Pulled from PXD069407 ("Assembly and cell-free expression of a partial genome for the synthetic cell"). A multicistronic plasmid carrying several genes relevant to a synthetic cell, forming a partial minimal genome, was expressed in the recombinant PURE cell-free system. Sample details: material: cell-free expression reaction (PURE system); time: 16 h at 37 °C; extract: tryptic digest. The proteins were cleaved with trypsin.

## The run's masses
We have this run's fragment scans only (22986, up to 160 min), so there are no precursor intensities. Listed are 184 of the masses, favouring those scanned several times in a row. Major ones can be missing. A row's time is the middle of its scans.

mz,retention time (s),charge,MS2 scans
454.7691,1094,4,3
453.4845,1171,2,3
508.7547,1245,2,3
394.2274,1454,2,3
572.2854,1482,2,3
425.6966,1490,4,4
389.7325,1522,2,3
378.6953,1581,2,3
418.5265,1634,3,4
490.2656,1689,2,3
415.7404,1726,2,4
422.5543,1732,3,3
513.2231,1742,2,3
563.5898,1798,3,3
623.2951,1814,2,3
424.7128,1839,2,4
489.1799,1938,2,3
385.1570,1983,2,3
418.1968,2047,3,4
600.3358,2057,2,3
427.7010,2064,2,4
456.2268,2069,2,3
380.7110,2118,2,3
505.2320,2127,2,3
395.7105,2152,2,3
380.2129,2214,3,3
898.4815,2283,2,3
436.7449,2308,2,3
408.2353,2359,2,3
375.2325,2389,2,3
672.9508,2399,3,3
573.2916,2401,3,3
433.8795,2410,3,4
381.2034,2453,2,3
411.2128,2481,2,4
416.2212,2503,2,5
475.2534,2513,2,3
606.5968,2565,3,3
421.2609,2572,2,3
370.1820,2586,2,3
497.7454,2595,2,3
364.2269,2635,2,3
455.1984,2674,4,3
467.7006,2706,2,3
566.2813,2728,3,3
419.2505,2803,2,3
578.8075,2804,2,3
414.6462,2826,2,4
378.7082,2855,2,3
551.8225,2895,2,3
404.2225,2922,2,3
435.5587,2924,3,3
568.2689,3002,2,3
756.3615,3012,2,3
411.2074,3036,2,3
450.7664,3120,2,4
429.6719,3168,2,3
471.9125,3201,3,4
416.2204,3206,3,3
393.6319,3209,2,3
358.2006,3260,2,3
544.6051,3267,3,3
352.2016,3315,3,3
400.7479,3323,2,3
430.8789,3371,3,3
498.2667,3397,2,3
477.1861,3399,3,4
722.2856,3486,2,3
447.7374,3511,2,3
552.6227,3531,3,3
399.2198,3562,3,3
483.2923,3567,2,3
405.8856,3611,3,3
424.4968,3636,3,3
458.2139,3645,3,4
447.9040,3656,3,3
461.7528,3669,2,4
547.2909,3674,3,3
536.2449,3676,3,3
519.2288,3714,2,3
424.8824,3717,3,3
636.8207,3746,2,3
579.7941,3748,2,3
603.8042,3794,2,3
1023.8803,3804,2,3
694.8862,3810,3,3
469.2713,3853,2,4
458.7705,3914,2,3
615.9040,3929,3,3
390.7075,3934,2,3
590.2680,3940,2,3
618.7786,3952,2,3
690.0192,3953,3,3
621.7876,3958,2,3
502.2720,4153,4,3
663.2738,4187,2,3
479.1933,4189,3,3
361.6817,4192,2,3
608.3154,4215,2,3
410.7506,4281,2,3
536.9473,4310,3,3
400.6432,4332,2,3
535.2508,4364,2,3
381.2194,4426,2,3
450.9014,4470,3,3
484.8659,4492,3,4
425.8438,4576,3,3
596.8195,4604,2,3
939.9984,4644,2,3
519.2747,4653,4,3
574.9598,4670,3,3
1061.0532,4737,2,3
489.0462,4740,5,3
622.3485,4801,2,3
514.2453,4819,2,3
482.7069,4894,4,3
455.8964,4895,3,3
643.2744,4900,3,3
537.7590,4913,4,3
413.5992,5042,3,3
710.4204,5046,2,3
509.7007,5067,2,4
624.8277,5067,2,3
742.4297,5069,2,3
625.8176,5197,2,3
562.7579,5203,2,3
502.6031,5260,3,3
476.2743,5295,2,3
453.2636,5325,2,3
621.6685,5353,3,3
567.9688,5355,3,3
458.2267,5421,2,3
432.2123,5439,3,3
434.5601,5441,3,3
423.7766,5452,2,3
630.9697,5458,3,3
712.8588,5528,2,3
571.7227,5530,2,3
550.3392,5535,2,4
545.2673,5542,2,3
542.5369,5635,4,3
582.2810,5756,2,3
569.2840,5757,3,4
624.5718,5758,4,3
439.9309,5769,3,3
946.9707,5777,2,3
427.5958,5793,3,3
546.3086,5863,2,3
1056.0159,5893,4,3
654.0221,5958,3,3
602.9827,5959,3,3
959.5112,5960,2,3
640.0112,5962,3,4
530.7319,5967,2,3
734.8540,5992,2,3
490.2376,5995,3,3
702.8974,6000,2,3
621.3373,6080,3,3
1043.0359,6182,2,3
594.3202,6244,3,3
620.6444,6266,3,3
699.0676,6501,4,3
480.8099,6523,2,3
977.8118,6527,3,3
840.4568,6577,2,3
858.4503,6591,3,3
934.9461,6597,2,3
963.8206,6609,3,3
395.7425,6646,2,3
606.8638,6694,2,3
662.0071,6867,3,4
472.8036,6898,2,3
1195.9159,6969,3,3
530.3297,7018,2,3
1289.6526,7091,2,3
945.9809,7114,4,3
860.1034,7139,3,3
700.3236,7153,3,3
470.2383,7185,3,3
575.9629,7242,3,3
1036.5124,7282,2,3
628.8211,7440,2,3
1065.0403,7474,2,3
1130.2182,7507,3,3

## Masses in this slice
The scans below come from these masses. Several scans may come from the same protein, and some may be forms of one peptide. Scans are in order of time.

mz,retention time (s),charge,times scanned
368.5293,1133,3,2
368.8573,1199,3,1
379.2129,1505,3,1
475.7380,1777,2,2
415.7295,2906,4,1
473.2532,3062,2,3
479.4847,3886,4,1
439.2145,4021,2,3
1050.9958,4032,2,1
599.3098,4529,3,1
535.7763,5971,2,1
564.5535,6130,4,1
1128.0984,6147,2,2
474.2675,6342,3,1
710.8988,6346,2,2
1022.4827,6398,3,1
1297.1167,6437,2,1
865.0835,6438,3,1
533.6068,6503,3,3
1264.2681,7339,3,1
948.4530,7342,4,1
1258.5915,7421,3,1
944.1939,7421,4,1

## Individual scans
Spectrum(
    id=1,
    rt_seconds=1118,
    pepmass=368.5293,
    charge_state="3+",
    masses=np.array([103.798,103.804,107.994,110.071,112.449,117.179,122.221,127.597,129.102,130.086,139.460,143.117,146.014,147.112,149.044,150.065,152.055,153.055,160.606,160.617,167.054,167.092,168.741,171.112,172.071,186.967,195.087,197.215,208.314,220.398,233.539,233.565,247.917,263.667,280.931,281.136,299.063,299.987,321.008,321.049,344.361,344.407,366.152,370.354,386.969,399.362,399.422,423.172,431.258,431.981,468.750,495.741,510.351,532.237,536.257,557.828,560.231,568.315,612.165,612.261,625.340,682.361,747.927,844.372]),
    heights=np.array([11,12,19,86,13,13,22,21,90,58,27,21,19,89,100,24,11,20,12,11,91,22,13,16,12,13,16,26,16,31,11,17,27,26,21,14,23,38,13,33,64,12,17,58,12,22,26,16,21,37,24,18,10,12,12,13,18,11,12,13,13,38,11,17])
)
Peptide candidates:
1. LGGGHGGHNGLK (prob. 99%)
Matched peaks:
m/z 129.102: y1-H2O
m/z 147.112: y1
m/z 110.071: imm(H)
m/z 130.086: y1-NH3
m/z 682.361: y7
m/z 431.258: y4
m/z 143.117: a2
m/z 495.741: y11^2+
m/z 366.152: GGHN internal
m/z 844.372: b10
m/z 171.112: b2
m/z 625.340: y6
m/z 172.071: GGG internal
m/z 536.257: b7
m/z 568.315: y5

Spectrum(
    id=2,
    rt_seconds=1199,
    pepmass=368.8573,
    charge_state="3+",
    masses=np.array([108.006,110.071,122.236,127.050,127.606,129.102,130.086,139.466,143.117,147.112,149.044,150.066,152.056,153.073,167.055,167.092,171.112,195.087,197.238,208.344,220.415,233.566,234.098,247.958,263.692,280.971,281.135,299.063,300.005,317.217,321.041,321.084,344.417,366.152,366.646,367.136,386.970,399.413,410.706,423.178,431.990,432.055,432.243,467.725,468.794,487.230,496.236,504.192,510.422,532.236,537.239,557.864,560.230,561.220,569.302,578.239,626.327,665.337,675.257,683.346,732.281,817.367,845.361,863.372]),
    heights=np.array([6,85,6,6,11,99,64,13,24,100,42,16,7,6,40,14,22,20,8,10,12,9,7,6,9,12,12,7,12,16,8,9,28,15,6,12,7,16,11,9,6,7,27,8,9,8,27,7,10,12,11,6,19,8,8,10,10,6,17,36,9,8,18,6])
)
Compared with scan 1, this peptide measures about 0.98 Da heavier. The peaks in common include scan 1's b2 and y1. Moved by the same mass: that scan's b10 to 845.361, y4 to 432.243, y5 to 569.302, y6 to 626.327, y7 to 683.346.
Peptide candidates:
1. LGGGHGGHN[Deamidated]GLK (prob. 99%)
Matched peaks:
m/z 147.112: y1
m/z 129.102: y1-H2O
m/z 110.071: imm(H)
m/z 130.086: y1-NH3
m/z 683.346: y7
m/z 496.236: y11^2+
m/z 432.243: y4
m/z 143.117: a2
m/z 171.112: b2
m/z 195.087: GH internal
m/z 845.361: b10
m/z 317.217: y3
m/z 167.092: GH-CO internal
m/z 367.136: GGHN[Deamidated] internal
m/z 410.706: y8^2+
m/z 626.327: y6
m/z 817.367: a10
m/z 569.302: y5
m/z 467.725: y10^2+

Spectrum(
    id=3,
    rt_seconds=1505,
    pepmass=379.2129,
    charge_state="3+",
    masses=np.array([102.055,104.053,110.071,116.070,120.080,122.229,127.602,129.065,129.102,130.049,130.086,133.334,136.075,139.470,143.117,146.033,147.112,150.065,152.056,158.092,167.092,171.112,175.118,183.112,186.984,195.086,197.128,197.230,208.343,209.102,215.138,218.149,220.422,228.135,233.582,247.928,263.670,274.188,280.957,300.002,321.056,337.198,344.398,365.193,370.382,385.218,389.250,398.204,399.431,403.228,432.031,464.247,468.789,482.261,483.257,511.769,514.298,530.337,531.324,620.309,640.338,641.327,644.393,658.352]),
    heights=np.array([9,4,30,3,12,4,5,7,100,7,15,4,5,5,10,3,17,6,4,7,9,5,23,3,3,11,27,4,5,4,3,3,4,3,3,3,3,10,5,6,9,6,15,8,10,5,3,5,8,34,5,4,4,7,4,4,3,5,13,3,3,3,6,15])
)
Peptide candidates:
1. IGIGHPGDKNK (prob. 99%)
Matched peaks:
m/z 129.102: y1-H2O
m/z 110.071: imm(H)
m/z 147.112: y1
m/z 658.352: y6
m/z 130.086: y1-NH3
m/z 143.117: a2
m/z 365.193: b8-H2O^2+
m/z 171.112: b2
m/z 398.204: y7^2+
m/z 511.769: y10^2+
m/z 483.257: y9^2+
m/z 228.135: GIG internal
m/z 640.338: y6-H2O
m/z 389.250: y3
m/z 641.327: y6-NH3

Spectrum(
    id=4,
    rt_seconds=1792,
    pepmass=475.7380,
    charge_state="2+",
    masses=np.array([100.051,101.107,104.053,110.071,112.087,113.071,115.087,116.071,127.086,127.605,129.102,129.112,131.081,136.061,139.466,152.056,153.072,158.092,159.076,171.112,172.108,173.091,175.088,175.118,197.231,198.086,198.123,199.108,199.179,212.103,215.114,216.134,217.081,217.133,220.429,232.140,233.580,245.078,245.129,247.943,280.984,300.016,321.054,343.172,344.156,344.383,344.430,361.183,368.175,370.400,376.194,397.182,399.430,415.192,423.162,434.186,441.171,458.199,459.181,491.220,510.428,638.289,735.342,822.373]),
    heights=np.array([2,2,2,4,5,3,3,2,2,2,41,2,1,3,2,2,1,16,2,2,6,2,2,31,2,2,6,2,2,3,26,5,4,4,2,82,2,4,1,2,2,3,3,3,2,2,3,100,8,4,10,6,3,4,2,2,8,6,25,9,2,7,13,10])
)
Peptide candidates:
1. KSPFDSGGR (prob. 99%)
Matched peaks:
m/z 232.140: y2
m/z 175.118: y1
m/z 215.114: y2-NH3
m/z 158.092: y1-NH3
m/z 735.342: y7
m/z 822.373: y8
m/z 376.194: y4
m/z 491.220: y5
m/z 368.175: y7^2+
m/z 638.289: y6
m/z 198.123: b2-H2O
m/z 112.087: imm(R-NH3)
m/z 216.134: b2
m/z 217.133: PF-CO internal
m/z 199.108: b2-NH3
m/z 129.112: imm(R)
m/z 101.107: a1
m/z 245.129: PF internal

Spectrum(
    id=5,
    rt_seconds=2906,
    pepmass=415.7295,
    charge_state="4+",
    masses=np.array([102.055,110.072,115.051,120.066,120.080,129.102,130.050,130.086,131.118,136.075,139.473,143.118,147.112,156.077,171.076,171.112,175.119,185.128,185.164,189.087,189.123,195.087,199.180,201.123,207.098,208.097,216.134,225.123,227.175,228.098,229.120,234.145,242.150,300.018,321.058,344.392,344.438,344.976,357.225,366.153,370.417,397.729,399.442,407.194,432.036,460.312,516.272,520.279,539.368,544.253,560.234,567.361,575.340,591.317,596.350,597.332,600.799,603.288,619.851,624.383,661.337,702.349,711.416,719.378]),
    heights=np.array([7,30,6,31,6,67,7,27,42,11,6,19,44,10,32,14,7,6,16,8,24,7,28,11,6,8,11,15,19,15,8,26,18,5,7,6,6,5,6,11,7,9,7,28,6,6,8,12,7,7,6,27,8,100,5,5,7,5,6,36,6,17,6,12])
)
Peptide candidates:
1. LGGGHGGHNGLKDIISK (prob. 90%)
Matched peaks:
m/z 129.102: y1-H2O
m/z 147.112: y1
m/z 110.072: imm(H)
m/z 130.086: y1-NH3
m/z 234.145: y2
m/z 143.118: a2
m/z 171.112: b2
m/z 216.134: y2-H2O
m/z 366.153: GGHN internal
m/z 516.272: y16^3+
m/z 575.340: y5
m/z 600.799: b13^2+
m/z 460.312: y4
m/z 619.851: y12^2+

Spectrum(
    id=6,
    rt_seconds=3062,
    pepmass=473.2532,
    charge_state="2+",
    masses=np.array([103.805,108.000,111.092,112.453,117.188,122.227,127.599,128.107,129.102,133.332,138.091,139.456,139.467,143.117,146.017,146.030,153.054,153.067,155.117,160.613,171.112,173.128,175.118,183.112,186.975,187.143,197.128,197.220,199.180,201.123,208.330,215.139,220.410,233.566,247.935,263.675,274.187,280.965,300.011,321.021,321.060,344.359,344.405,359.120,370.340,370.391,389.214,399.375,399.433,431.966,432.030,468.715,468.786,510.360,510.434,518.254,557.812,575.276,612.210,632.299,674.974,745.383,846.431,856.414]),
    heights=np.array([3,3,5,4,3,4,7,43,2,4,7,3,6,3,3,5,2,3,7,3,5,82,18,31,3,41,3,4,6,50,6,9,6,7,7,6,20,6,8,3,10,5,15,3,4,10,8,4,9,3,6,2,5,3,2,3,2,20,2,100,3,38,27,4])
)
Peptide candidates:
1. VTLGGEDVR (prob. 99%)
Matched peaks:
m/z 632.299: y6
m/z 173.128: a2
m/z 201.123: b2
m/z 187.143: TL-CO internal
m/z 745.383: y7
m/z 183.112: b2-H2O
m/z 846.431: y8
m/z 274.187: y2
m/z 575.276: y5
m/z 175.118: y1
m/z 215.139: TL internal
m/z 389.214: y3
m/z 171.112: LG internal
m/z 518.254: y4
m/z 143.117: LG-CO internal
m/z 197.128: TL-H2O internal
m/z 359.120: GGED internal

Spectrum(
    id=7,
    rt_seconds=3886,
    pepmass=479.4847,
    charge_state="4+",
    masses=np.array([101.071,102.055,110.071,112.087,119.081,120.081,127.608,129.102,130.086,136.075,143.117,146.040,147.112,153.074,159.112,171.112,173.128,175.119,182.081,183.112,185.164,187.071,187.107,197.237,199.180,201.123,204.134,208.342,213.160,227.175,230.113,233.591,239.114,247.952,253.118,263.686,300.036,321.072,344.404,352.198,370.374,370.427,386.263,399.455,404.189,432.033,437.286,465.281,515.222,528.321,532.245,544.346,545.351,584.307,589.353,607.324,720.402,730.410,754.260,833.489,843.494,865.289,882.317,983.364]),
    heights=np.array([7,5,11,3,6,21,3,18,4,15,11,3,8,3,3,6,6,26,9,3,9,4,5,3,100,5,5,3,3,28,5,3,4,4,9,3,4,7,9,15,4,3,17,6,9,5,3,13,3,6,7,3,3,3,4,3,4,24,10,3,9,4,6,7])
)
Peptide candidates:
1. ITHIPTGIVTQC[Cysteinyl]QNDR (prob. 90%)
Matched peaks:
m/z 175.119: y1
m/z 352.198: b3
m/z 465.281: b4
m/z 110.071: imm(H)
m/z 754.260: y5
m/z 404.189: y3
m/z 101.071: imm(Q)
m/z 983.364: y7
m/z 532.245: y4
m/z 882.317: y6
m/z 720.402: b7
m/z 865.289: y6-NH3
m/z 437.286: a4
m/z 833.489: b8
m/z 112.087: imm(R-NH3)
m/z 515.222: y4-NH3

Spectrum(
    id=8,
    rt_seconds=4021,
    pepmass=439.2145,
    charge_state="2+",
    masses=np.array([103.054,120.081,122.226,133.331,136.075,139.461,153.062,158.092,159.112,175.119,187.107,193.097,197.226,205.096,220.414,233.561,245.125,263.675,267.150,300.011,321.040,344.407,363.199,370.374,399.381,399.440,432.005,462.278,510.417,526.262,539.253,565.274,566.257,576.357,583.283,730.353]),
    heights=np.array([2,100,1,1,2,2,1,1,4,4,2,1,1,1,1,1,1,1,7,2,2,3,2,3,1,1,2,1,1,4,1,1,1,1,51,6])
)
Peptide candidates:
1. FFGYTSR (prob. 99%)
Matched peaks:
m/z 120.081: imm(F)
m/z 583.283: y5
m/z 267.150: a2
m/z 730.353: y6
m/z 175.119: y1
m/z 526.262: y4
m/z 363.199: y3
m/z 136.075: imm(Y)
m/z 158.092: y1-NH3
m/z 566.257: y5-NH3
m/z 565.274: y5-H2O
m/z 245.125: y2-NH3
m/z 205.096: FG internal

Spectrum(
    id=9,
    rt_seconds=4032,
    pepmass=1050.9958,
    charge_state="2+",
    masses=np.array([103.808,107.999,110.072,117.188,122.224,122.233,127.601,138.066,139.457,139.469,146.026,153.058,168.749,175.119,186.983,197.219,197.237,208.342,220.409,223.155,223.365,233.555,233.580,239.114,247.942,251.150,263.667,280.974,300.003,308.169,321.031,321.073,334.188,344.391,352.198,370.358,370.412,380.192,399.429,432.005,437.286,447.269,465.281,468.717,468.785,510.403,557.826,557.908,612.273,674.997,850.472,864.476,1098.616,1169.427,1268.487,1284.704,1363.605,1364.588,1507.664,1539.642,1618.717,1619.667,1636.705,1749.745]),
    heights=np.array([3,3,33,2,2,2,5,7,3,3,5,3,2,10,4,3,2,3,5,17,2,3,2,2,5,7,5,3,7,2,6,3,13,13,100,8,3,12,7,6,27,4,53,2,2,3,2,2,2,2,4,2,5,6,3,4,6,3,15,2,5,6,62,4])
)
Peptide candidates:
1. ITHIPTGIVTQC[Glutathione]QNDR (prob. 35%)
Matched peaks:
m/z 352.198: b3
m/z 1636.705: y12
m/z 465.281: b4
m/z 110.072: imm(H)
m/z 437.286: a4
m/z 223.155: HI-CO internal
m/z 334.188: b3-H2O
m/z 175.119: y1
m/z 251.150: HI internal
m/z 1619.667: y12-NH3
m/z 1169.427: y7
m/z 447.269: b4-H2O
m/z 1268.487: y8
m/z 1539.642: y11
m/z 239.114: TH internal

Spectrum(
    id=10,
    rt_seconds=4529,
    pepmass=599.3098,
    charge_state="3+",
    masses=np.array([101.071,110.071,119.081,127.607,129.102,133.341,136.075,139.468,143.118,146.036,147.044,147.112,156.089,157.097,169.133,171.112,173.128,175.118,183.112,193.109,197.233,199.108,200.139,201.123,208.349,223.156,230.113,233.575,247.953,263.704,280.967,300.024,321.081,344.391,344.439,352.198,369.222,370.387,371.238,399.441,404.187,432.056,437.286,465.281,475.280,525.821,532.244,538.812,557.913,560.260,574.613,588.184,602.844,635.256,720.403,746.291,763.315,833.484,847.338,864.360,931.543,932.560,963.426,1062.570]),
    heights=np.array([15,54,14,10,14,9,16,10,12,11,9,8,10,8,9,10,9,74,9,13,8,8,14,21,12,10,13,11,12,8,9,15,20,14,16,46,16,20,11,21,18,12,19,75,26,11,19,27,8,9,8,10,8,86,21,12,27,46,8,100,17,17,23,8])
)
Against scan 7, this peptide measures about 119.00 Da lighter. Recurring here: scan 7's b3, b4, b7, b8, y1, y3 and y4. Shifted by that mass: that scan's y5 to 635.256, y6 to 763.315, y7 to 864.360.
Peptide candidates:
1. ITHIPTGIVTQCQNDR (prob. 99%)
Matched peaks:
m/z 864.360: y7
m/z 635.256: y5
m/z 465.281: b4
m/z 175.118: y1
m/z 110.071: imm(H)
m/z 833.484: b8
m/z 352.198: b3
m/z 763.315: y6
m/z 963.426: y8
m/z 720.403: b7
m/z 201.123: VT internal
m/z 532.244: y4
m/z 437.286: a4
m/z 404.187: y3
m/z 932.560: b9
m/z 101.071: imm(Q)
m/z 230.113: TQ internal
m/z 746.291: y6-NH3
m/z 143.118: GI-CO internal
m/z 171.112: GI internal
m/z 183.112: VT-H2O internal
m/z 173.128: VT-CO internal
m/z 199.108: PT internal
m/z 847.338: y7-NH3

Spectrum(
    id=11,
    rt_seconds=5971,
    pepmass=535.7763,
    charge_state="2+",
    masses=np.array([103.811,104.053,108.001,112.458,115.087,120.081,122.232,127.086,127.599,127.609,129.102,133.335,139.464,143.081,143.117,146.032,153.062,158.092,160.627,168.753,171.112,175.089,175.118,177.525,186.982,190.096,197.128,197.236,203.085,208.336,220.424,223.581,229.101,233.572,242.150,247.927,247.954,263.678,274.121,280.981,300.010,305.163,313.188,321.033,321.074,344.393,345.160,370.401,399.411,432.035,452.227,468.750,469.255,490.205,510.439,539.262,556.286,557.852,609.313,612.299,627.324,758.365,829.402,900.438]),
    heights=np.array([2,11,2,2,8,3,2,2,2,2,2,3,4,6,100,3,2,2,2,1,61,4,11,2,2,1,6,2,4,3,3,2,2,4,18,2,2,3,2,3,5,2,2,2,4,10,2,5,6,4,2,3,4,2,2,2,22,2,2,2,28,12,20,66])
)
Peptide candidates:
1. AVAAMASFFR (prob. 99%)
Matched peaks:
m/z 143.117: a2
m/z 900.438: y8
m/z 171.112: b2
m/z 627.324: y5
m/z 556.286: y4
m/z 829.402: y7
m/z 242.150: b3
m/z 758.365: y6
m/z 175.118: y1
m/z 104.053: imm(M)
m/z 115.087: AA-CO internal
m/z 143.081: AA internal
m/z 203.085: AM internal
m/z 469.255: y3
m/z 175.089: AM-CO internal
m/z 120.081: imm(F)
m/z 609.313: y5-H2O
m/z 345.160: AAMA internal
m/z 452.227: y3-NH3
m/z 158.092: y1-NH3
m/z 539.262: y4-NH3
m/z 274.121: AAM internal
m/z 313.188: b4
m/z 305.163: y2-NH3

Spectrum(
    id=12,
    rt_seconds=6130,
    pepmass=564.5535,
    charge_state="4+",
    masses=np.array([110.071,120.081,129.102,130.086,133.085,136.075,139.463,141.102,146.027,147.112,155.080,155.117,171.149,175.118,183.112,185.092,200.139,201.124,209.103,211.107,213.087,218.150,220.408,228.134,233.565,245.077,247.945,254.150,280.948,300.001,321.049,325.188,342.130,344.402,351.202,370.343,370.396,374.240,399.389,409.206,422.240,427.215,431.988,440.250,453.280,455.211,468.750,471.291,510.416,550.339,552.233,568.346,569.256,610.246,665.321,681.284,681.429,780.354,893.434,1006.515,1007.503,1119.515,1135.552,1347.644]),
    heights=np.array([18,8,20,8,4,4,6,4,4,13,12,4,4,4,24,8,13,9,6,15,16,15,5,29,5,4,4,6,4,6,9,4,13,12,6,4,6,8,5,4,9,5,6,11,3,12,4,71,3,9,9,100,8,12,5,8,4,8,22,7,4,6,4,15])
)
Peptide candidates:
1. INPDEILVAHDELDLPPGVAK (prob. 90%)
Matched peaks:
m/z 568.346: y6
m/z 471.291: y5
m/z 228.134: b2
m/z 129.102: y1-H2O
m/z 110.071: imm(H)
m/z 213.087: PD internal
m/z 211.107: b2-NH3
m/z 218.150: y2
m/z 200.139: a2
m/z 342.130: PDE internal
m/z 147.112: y1
m/z 455.211: PDEI internal
m/z 155.080: PG internal
m/z 201.124: y2-NH3
m/z 422.240: PPGVA internal
m/z 552.233: b5-NH3
m/z 374.240: y4
m/z 185.092: PD-CO internal
m/z 569.256: b5
m/z 130.086: y1-NH3
m/z 351.202: PPGV internal
m/z 209.103: AH internal
m/z 254.150: PGV internal
m/z 325.188: b3
m/z 681.429: y7
m/z 245.077: DE internal

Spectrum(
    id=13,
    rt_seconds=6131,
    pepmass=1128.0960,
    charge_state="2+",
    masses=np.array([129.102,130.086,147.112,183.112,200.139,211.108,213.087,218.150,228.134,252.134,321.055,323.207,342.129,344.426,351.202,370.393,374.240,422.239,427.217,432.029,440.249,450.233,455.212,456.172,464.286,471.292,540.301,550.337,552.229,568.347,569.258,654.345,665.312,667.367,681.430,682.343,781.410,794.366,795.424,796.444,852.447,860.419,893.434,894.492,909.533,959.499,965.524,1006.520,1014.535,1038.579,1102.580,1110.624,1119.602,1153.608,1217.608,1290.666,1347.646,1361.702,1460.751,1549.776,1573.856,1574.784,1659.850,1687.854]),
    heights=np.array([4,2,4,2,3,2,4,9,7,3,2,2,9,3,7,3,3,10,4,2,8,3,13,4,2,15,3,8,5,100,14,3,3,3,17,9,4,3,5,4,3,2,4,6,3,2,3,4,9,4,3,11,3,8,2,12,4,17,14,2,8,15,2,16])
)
The same neutral mass as scan 12, in a different charge state and at about the same time. The peaks in common include scan 12's b2, b5, y1, y2, y4, y5, y6 and y7.
Peptide candidates:
1. INPDEILVAHDELDLPPGVAK (prob. 99%)
Matched peaks:
m/z 568.347: y6
m/z 681.430: y7
m/z 1361.702: y13
m/z 1687.854: b15
m/z 471.292: y5
m/z 1574.784: b14
m/z 569.258: b5
m/z 455.212: PDEI internal
m/z 1290.666: y12
m/z 422.239: PPGVA internal
m/z 682.343: b6
m/z 342.129: PDE internal
m/z 1014.535: y19^2+
m/z 218.150: y2
m/z 1573.856: y15
m/z 1153.608: y11
m/z 228.134: b2
m/z 351.202: PPGV internal
m/z 894.492: b8
m/z 795.424: b7
m/z 552.229: b5-NH3
m/z 456.172: NPDE internal
m/z 129.102: y1-H2O
m/z 796.444: y8
m/z 147.112: y1
m/z 1038.579: y10
m/z 213.087: PD internal
m/z 665.312: b6-NH3
m/z 252.134: PPG internal
m/z 667.367: PDEILV internal
m/z 1102.580: b10
m/z 909.533: y9
m/z 965.524: b9
m/z 654.345: a6
m/z 200.139: a2
m/z 374.240: y4
m/z 1217.608: b11
m/z 130.086: y1-NH3
m/z 1659.850: a15
m/z 211.108: b2-NH3

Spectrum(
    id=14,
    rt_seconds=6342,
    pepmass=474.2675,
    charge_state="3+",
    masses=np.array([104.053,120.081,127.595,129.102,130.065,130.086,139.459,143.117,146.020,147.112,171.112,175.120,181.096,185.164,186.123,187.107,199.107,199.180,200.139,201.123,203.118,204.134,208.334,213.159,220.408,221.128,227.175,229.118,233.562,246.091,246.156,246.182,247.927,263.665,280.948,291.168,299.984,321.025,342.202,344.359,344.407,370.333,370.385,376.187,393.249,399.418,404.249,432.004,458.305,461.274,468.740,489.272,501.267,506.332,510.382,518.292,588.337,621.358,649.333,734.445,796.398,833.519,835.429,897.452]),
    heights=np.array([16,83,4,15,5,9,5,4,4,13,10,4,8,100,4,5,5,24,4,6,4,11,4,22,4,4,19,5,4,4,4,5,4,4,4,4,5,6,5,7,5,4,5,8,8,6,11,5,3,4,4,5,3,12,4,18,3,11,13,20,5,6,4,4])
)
Peptide candidates:
1. LLVPTTFMNLSGK (prob. 99%)
Matched peaks:
m/z 185.164: LV-CO internal
m/z 120.081: imm(F)
m/z 199.180: a2
m/z 213.159: LV internal
m/z 227.175: b2
m/z 518.292: y5
m/z 104.053: imm(M)
m/z 129.102: y1-H2O
m/z 147.112: y1
m/z 649.333: y6
m/z 506.332: b5-H2O
m/z 404.249: y4
m/z 204.134: y2
m/z 171.112: PT-CO internal
m/z 130.086: y1-NH3
m/z 181.096: PT-H2O internal
m/z 201.123: LS internal
m/z 796.398: y7
m/z 187.107: y2-NH3
m/z 199.107: PT internal
m/z 897.452: y8
m/z 246.091: MN internal
m/z 186.123: y2-H2O
m/z 291.168: y3
m/z 501.267: y5-NH3

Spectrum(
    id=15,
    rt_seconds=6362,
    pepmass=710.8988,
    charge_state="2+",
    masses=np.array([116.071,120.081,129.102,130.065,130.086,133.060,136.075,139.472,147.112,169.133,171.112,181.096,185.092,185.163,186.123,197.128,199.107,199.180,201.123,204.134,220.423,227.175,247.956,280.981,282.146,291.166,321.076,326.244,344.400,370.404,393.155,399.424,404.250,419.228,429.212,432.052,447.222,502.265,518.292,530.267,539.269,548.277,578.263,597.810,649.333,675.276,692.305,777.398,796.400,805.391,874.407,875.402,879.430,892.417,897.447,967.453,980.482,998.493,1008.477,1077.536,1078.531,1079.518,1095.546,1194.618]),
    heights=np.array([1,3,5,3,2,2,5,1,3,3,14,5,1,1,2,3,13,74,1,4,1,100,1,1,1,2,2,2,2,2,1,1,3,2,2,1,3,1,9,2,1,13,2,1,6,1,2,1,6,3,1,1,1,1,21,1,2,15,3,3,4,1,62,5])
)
The same neutral mass as scan 14, in a different charge state and at about the same time. Recurring here: scan 14's y1, y2, y3, y4, y5, y6, y7 and y8.
Peptide candidates:
1. LLVPTTFMNLSGK (prob. 99%)
Matched peaks:
m/z 227.175: b2
m/z 199.180: a2
m/z 1095.546: y10
m/z 897.447: y8
m/z 998.493: y9
m/z 171.112: PT-CO internal
m/z 199.107: PT internal
m/z 548.277: y10^2+
m/z 518.292: y5
m/z 796.400: y7
m/z 649.333: y6
m/z 1194.618: y11
m/z 181.096: PT-H2O internal
m/z 129.102: y1-H2O
m/z 204.134: y2
m/z 1078.531: y10-NH3
m/z 1077.536: y10-H2O
m/z 169.133: VP-CO internal
m/z 404.250: y4
m/z 197.128: VP internal
m/z 120.081: imm(F)
m/z 147.112: y1
m/z 447.222: PTTF internal
m/z 326.244: b3
m/z 578.263: PTTFM internal
m/z 980.482: y9-H2O
m/z 130.086: y1-NH3
m/z 186.123: y2-H2O
m/z 692.305: PTTFMN internal
m/z 291.166: y3
m/z 597.810: y11^2+
m/z 879.430: y8-H2O
m/z 201.123: LS internal
m/z 393.155: FMN internal
m/z 539.269: y10-H2O^2+

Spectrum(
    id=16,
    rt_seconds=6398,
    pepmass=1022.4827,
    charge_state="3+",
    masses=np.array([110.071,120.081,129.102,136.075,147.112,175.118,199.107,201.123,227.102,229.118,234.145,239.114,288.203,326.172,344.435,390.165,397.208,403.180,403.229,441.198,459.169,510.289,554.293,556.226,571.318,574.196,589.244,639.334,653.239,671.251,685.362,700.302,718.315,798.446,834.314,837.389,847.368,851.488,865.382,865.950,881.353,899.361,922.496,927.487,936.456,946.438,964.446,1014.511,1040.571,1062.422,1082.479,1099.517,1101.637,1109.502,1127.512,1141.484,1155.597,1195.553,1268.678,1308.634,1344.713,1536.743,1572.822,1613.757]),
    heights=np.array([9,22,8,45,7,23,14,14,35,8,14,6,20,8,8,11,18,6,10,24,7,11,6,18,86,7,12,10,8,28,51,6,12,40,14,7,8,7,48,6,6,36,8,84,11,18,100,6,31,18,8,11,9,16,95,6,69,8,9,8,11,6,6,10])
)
Peptide candidates:
1. HTSFSSAFVYPEVDDDIDIEINPADLR (prob. 99%)
Matched peaks:
m/z 964.446: b9
m/z 1127.512: b10
m/z 571.318: y5
m/z 927.487: y8
m/z 1155.597: y10
m/z 685.362: y6
m/z 865.382: b8
m/z 136.075: imm(Y)
m/z 798.446: y7
m/z 227.102: PE internal
m/z 1040.571: y9
m/z 671.251: PEVDDD internal
m/z 441.198: PEVD internal
m/z 175.118: y1
m/z 120.081: imm(F)
m/z 288.203: y2
m/z 397.208: PADL internal
m/z 946.438: b9-H2O
m/z 556.226: PEVDD internal
m/z 1109.502: b10-H2O
m/z 201.123: EV-CO internal
m/z 199.107: PE-CO internal
m/z 718.315: b7
m/z 936.456: a9
m/z 1099.517: a10
m/z 390.165: YPE internal
m/z 1613.757: y14
m/z 403.229: y3
m/z 110.071: imm(H)
m/z 1268.678: y11
m/z 847.368: b8-H2O
m/z 326.172: PEV internal
m/z 229.118: EV internal
m/z 837.389: a8
m/z 459.169: EVDD internal
m/z 554.293: y5-NH3
m/z 700.302: b7-H2O
m/z 239.114: b2

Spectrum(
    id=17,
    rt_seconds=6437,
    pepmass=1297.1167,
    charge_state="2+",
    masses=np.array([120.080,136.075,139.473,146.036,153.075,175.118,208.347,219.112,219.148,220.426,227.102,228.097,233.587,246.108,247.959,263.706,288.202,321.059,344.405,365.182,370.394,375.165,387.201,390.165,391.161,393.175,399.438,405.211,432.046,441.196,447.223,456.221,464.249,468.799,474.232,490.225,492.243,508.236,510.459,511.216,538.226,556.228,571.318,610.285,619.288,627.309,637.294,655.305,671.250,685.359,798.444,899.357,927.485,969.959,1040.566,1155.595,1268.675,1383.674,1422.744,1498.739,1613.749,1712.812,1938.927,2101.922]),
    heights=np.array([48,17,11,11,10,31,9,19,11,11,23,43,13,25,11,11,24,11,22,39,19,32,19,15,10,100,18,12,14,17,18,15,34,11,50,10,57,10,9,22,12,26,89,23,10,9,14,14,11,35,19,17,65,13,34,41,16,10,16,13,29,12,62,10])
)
Relative to scan 16, this peptide measures about 472.21 Da lighter. Shared peaks include scan 16's y5, y6, y7, y8, y9, y10, y11 and y14. Shifted by that mass: scan 16's b7 to 246.108 (b3 here), b8 to 393.175 (b4 here), b9 to 492.243 (b5 here), b10 to 655.305 (b6 here).
Peptide candidates:
1. SSAFVYPEVDDDIDIEINPADLR (prob. 99%)
Matched peaks:
m/z 393.175: b4
m/z 571.318: y5
m/z 927.485: y8
m/z 1938.927: y17
m/z 492.243: b5
m/z 474.232: b5-H2O
m/z 120.080: imm(F)
m/z 228.097: b3-H2O
m/z 1155.595: y10
m/z 365.182: a4
m/z 685.359: y6
m/z 464.249: a5
m/z 1040.566: y9
m/z 375.165: b4-H2O
m/z 175.118: y1
m/z 1613.749: y14
m/z 246.108: b3
m/z 288.202: y2
m/z 227.102: PE internal
m/z 798.444: y7
m/z 219.112: AF internal
m/z 136.075: imm(Y)
m/z 441.196: PEVD internal
m/z 1268.675: y11
m/z 390.165: YPE internal
m/z 655.305: b6
m/z 637.294: b6-H2O
m/z 969.959: y17^2+
m/z 1498.739: y13
m/z 405.211: SAFV internal
m/z 1712.812: y15
m/z 671.250: PEVDDD internal
m/z 627.309: a6

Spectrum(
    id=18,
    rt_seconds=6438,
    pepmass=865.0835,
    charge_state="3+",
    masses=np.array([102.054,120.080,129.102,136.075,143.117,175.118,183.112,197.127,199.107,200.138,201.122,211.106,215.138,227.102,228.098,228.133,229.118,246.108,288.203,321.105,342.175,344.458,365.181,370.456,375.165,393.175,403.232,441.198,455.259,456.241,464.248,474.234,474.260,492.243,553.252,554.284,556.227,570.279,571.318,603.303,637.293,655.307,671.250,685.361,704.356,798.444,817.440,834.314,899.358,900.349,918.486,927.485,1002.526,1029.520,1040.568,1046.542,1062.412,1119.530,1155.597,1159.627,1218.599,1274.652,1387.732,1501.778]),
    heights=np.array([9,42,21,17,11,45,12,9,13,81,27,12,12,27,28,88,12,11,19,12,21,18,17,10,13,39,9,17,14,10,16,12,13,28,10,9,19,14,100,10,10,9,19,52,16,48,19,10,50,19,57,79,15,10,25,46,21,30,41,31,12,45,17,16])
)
The same neutral mass as scan 17, in a different charge state and at about the same time. Recurring here: scan 17's y1, y2, y5, y6, y7, y8, y9 and y10.
Peptide candidates:
1. SSAFVYPEVDDDIDIEINPADLR (prob. 99%)
Matched peaks:
m/z 571.318: y5
m/z 228.133: IN internal
m/z 200.138: IN-CO internal
m/z 927.485: y8
m/z 685.361: y6
m/z 798.444: y7
m/z 175.118: y1
m/z 120.080: imm(F)
m/z 1155.597: y10
m/z 393.175: b4
m/z 228.098: b3-H2O
m/z 492.243: b5
m/z 201.122: EV-CO internal
m/z 227.102: PE internal
m/z 1040.568: y9
m/z 556.227: PEVDD internal
m/z 671.250: PEVDDD internal
m/z 288.203: y2
m/z 441.198: PEVD internal
m/z 136.075: imm(Y)
m/z 365.181: a4
m/z 464.248: y8^2+
m/z 199.107: PE-CO internal
m/z 375.165: b4-H2O
m/z 474.260: y4
m/z 229.118: EV internal
m/z 474.234: b5-H2O
m/z 211.106: EV-H2O internal
m/z 246.108: b3
m/z 637.293: b6-H2O
m/z 403.232: y3
m/z 655.307: b6
m/z 102.054: imm(E)

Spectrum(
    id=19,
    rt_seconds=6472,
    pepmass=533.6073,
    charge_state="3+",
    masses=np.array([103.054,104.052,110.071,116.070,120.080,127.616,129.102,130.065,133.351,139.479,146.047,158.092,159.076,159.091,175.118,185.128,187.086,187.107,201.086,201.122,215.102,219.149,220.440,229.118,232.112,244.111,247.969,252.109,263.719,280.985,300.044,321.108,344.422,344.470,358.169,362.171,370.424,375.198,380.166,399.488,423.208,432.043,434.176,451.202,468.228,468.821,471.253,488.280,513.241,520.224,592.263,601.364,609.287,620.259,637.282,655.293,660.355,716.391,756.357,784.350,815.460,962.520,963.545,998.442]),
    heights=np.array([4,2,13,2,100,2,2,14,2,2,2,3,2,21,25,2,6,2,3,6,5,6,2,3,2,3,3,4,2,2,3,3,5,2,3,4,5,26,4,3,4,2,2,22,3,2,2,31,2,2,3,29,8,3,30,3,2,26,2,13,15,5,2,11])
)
Peptide candidates:
1. HNAGAWFVDLLAER (prob. 99%)
Matched peaks:
m/z 120.080: imm(F)
m/z 488.280: y4
m/z 637.282: b6
m/z 601.364: y5
m/z 375.198: y3
m/z 716.391: y6
m/z 175.118: y1
m/z 451.202: b5
m/z 159.091: imm(W)
m/z 815.460: y7
m/z 784.350: b7
m/z 110.071: imm(H)
m/z 998.442: b9
m/z 609.287: a6
m/z 201.122: DL-CO internal
m/z 215.102: VD internal
m/z 962.520: y8
m/z 380.166: b4
m/z 252.109: b2
m/z 423.208: a5
m/z 362.171: FVD internal
m/z 158.092: y1-NH3
m/z 620.259: b6-NH3
m/z 358.169: y3-NH3
m/z 229.118: DL internal
m/z 201.086: AE internal
m/z 185.128: LA internal
m/z 756.357: a7
m/z 187.107: VD-CO internal
m/z 471.253: y4-NH3
m/z 434.176: b5-NH3

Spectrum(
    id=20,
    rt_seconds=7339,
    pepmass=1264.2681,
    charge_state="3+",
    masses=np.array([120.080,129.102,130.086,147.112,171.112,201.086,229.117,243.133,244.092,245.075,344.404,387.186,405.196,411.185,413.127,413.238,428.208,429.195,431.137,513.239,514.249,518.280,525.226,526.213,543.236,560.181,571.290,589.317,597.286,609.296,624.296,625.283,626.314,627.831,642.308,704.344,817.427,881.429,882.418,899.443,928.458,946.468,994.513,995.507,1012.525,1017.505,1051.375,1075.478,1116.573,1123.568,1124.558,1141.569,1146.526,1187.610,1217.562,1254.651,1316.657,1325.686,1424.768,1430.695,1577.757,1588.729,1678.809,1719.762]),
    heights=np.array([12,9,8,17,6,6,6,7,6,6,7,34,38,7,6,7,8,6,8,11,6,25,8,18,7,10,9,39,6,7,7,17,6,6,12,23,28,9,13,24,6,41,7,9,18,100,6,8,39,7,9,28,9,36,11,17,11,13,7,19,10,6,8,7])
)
Peptide candidates:
1. QGLEDVSGLLELAVEADDEETFNEAVAELDALEEK (prob. 99%)
Matched peaks:
m/z 1017.505: y9
m/z 946.468: y8
m/z 589.317: y5
m/z 1116.573: y10
m/z 405.196: y3
m/z 1187.610: y11
m/z 387.186: y3-H2O
m/z 1141.569: b11
m/z 817.427: y7
m/z 518.280: y4
m/z 899.443: b9
m/z 704.344: y6
m/z 1430.695: y13
m/z 526.213: b5-NH3
m/z 1012.525: b10
m/z 147.112: y1
m/z 625.283: b6-NH3
m/z 1254.651: b12
m/z 1325.686: b13
m/z 882.418: b9-NH3
m/z 120.080: imm(F)
m/z 642.308: b6
m/z 1316.657: y12
m/z 1577.757: y14
m/z 129.102: y1-H2O
m/z 995.507: b10-NH3
m/z 881.429: b9-H2O
m/z 1678.809: y15
m/z 525.226: b5-H2O
m/z 130.086: y1-NH3
m/z 428.208: b4
m/z 431.137: EADD internal
m/z 543.236: b5
m/z 413.238: GLLE internal
m/z 1424.768: b14
m/z 411.185: b4-NH3
m/z 243.133: LE internal
m/z 624.296: b6-H2O
m/z 1123.568: b11-H2O
m/z 994.513: b10-H2O
m/z 429.195: AELD internal
m/z 229.117: VE internal
m/z 171.112: GL internal
m/z 245.075: ED internal
m/z 201.086: EA internal
m/z 928.458: y8-H2O
m/z 244.092: NE internal
Probable second peptide in the scan: AQQNAIALMEEIAANFSYEM[Oxidation]IR, charge 2, m/z 1265.11; its peaks: b5 513.239, y8 1075.478, y9 1146.526, y10 1217.562, y13 1588.729, y14 1719.762

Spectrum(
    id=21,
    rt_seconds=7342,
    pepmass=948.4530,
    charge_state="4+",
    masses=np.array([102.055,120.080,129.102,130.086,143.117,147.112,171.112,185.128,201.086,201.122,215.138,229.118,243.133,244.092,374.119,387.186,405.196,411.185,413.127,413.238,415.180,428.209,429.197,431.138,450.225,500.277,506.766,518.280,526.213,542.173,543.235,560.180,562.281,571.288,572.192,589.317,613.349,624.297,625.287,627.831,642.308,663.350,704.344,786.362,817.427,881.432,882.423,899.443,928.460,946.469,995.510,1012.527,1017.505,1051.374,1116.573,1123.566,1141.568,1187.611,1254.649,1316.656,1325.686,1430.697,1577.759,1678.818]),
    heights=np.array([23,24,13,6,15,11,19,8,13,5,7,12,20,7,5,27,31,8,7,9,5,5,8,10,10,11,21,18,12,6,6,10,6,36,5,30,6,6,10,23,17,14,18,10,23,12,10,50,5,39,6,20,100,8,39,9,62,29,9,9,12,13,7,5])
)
Same neutral mass as scan 20, at another charge and at about the same time. Recurring here: that scan's y8, y9, y10, y11, y12, y13, y14 and y15.
Peptide candidates:
1. QGLEDVSGLLELAVEADDEETFNEAVAELDALEEK (prob. 99%)
Matched peaks:
m/z 1017.505: y9
m/z 1141.568: b11
m/z 899.443: b9
m/z 1116.573: y10
m/z 946.469: y8
m/z 405.196: y3
m/z 589.317: y5
m/z 1187.611: y11
m/z 387.186: y3-H2O
m/z 120.080: imm(F)
m/z 817.427: y7
m/z 102.055: imm(E)
m/z 243.133: LE internal
m/z 1012.527: b10
m/z 171.112: GL internal
m/z 518.280: y4
m/z 704.344: y6
m/z 642.308: b6
m/z 143.117: GL-CO internal
m/z 129.102: y1-H2O
m/z 201.086: EA internal
m/z 1430.697: y13
m/z 229.118: VE internal
m/z 881.432: b9-H2O
m/z 526.213: b5-NH3
m/z 1325.686: b13
m/z 147.112: y1
m/z 786.362: b8
m/z 882.423: b9-NH3
m/z 431.138: EADD internal
m/z 1316.656: y12
m/z 1123.566: b11-H2O
m/z 413.238: GLLE internal
m/z 1254.649: b12
m/z 429.197: AELD internal
m/z 185.128: LA internal
m/z 411.185: b4-NH3
m/z 244.092: NE internal
m/z 1577.759: y14
m/z 215.138: LE-CO internal
m/z 130.086: y1-NH3
m/z 624.297: b6-H2O
m/z 543.235: b5
m/z 201.122: VE-CO internal
m/z 428.209: b4
m/z 374.119: DEE internal
m/z 928.460: y8-H2O
m/z 1678.818: y15
m/z 415.180: GLED internal

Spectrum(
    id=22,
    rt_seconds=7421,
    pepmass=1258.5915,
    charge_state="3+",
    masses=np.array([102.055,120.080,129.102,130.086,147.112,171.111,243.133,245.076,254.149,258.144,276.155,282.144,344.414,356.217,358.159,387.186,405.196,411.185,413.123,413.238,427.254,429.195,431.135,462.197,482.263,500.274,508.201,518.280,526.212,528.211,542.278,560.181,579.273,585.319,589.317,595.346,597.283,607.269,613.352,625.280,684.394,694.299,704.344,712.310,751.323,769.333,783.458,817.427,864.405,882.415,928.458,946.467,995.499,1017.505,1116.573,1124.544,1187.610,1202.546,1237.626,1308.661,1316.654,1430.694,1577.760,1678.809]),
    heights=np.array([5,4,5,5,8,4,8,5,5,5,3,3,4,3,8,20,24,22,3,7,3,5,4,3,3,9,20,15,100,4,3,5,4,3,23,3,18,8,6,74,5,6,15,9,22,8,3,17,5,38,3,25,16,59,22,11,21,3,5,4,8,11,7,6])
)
Against scan 20, the neutral mass is about 17.03 Da lighter. Shared peaks include scan 20's y8, y9, y10, y11, y12, y13, y14 and y15. Shifted by that mass: that scan's b4 to 411.185, b5 to 526.212, b6 to 625.280, b9 to 882.415, b10 to 995.499.
Peptide candidates:
1. [Gln->pyro-Glu]-QGLEDVSGLLELAVEADDEETFNEAVAELDALEEK (prob. 99%)
Matched peaks:
m/z 526.212: b5
m/z 625.280: b6
m/z 1017.505: y9
m/z 882.415: b9
m/z 946.467: y8
m/z 405.196: y3
m/z 589.317: y5
m/z 1116.573: y10
m/z 751.323: b8-H2O
m/z 411.185: b4
m/z 1187.610: y11
m/z 387.186: y3-H2O
m/z 508.201: b5-H2O
m/z 597.283: a6
m/z 817.427: y7
m/z 995.499: b10
m/z 518.280: y4
m/z 704.344: y6
m/z 1430.694: y13
m/z 1124.544: b11
m/z 712.310: b7
m/z 500.274: y4-H2O
m/z 358.159: LED internal
m/z 769.333: b8
m/z 147.112: y1
m/z 243.133: LE internal
m/z 1316.654: y12
m/z 607.269: b6-H2O
m/z 1577.760: y14
m/z 413.238: GLLE internal
m/z 1678.809: y15
m/z 694.299: b7-H2O
m/z 245.076: ED internal
m/z 254.149: a3
m/z 102.055: imm(E)
m/z 429.195: AELD internal
m/z 864.405: b9-H2O
m/z 130.086: y1-NH3
m/z 129.102: y1-H2O
m/z 258.144: y2-H2O
m/z 1237.626: b12
m/z 171.111: GL internal
m/z 120.080: imm(F)
m/z 1308.661: b13
m/z 276.155: y2
m/z 282.144: b3
m/z 928.458: y8-H2O
m/z 462.197: FNEA internal
m/z 427.254: LELA internal
m/z 356.217: LLE internal

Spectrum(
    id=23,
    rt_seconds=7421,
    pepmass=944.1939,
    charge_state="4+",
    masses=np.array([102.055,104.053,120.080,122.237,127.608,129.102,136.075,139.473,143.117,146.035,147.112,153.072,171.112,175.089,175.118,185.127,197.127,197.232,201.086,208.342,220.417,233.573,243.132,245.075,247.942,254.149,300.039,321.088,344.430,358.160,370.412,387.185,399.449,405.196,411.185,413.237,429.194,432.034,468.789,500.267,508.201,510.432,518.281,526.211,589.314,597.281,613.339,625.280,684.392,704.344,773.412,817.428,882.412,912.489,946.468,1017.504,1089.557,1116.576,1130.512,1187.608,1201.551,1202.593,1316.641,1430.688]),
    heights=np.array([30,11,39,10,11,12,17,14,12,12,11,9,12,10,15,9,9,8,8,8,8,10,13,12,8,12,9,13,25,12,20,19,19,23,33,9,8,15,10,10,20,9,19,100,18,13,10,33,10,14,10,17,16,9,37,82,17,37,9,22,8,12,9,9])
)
Same neutral mass as scan 22, at another charge and at about the same time. Shared peaks include scan 22's y6, y7, y8, y9, y10, y11, y12 and y13.
Peptide candidates:
1. [Gln->pyro-Glu]-QGLEDVSGLLELAVEADDEETFNEAVAELDALEEK (prob. 90%)
Matched peaks:
m/z 526.211: b5
m/z 1017.504: y9
m/z 120.080: imm(F)
m/z 946.468: y8
m/z 1116.576: y10
m/z 625.280: b6
m/z 411.185: b4
m/z 102.055: imm(E)
m/z 405.196: y3
m/z 1187.608: y11
m/z 508.201: b5-H2O
m/z 387.185: y3-H2O
m/z 518.281: y4
m/z 589.314: y5
m/z 817.428: y7
m/z 882.412: b9
m/z 704.344: y6
m/z 243.132: LE internal
m/z 597.281: a6
m/z 171.112: GL internal
m/z 129.102: y1-H2O
m/z 254.149: a3
m/z 143.117: GL-CO internal
m/z 358.160: LED internal
m/z 245.075: ED internal
m/z 147.112: y1
m/z 500.267: y4-H2O
m/z 1316.641: y12
m/z 413.237: GLLE internal
m/z 185.127: LA internal
m/z 1430.688: y13
m/z 201.086: EA internal
m/z 429.194: AELD internal

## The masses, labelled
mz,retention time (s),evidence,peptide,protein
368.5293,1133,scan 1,LGGGHGGHNGLK,pth
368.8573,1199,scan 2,LGGGHGGHN[Deamidated]GLK,pth
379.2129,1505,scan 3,IGIGHPGDKNK,pth
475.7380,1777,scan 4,KSPFDSGGR,prfB
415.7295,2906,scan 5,LGGGHGGHNGLKDIISK,pth
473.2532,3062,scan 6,VTLGGEDVR,pth
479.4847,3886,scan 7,ITHIPTGIVTQC[Cysteinyl]QNDR,prfB
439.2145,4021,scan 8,FFGYTSR,pth
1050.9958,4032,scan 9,ITHIPTGIVTQC[Glutathione]QNDR (only a guess),"prfB, if the peptide is right"
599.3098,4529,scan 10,ITHIPTGIVTQCQNDR,prfB
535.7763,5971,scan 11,AVAAMASFFR,pth
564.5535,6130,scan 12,INPDEILVAHDELDLPPGVAK,pth
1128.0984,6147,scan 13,INPDEILVAHDELDLPPGVAK,pth
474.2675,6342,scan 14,LLVPTTFMNLSGK,pth
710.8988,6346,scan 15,LLVPTTFMNLSGK,pth
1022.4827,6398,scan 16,HTSFSSAFVYPEVDDDIDIEINPADLR,prfB
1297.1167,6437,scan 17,SSAFVYPEVDDDIDIEINPADLR,prfB
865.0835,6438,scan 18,SSAFVYPEVDDDIDIEINPADLR,prfB
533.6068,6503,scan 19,HNAGAWFVDLLAER,pth
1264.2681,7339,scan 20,QGLEDVSGLLELAVEADDEETFNEAVAELDALEEK,prfB
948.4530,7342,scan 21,QGLEDVSGLLELAVEADDEETFNEAVAELDALEEK,prfB
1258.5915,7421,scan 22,[Gln->pyro-Glu]-QGLEDVSGLLELAVEADDEETFNEAVAELDALEEK,prfB
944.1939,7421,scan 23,[Gln->pyro-Glu]-QGLEDVSGLLELAVEADDEETFNEAVAELDALEEK,prfB

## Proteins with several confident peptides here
- Scans 1, 2, 3, 5, 6, 8, 11, 12, 13, 14, 15 and 19: 9 peptides of Peptidyl-tRNA hydrolase (pth, P0A7D3, Escherichia coli). These scans cover residues 21-34, 45-104, 107-123 and 135-145 of its 194 residues.
- Scans 4, 7, 10, 16, 17, 18, 20, 21, 22 and 23: 5 peptides of Peptide chain release factor 2 (prfB, P66024, Escherichia coli). These scans cover residues 75-109, 204-212, 214-240 and 263-278 of its 365 residues. Scan 9 may belong here too.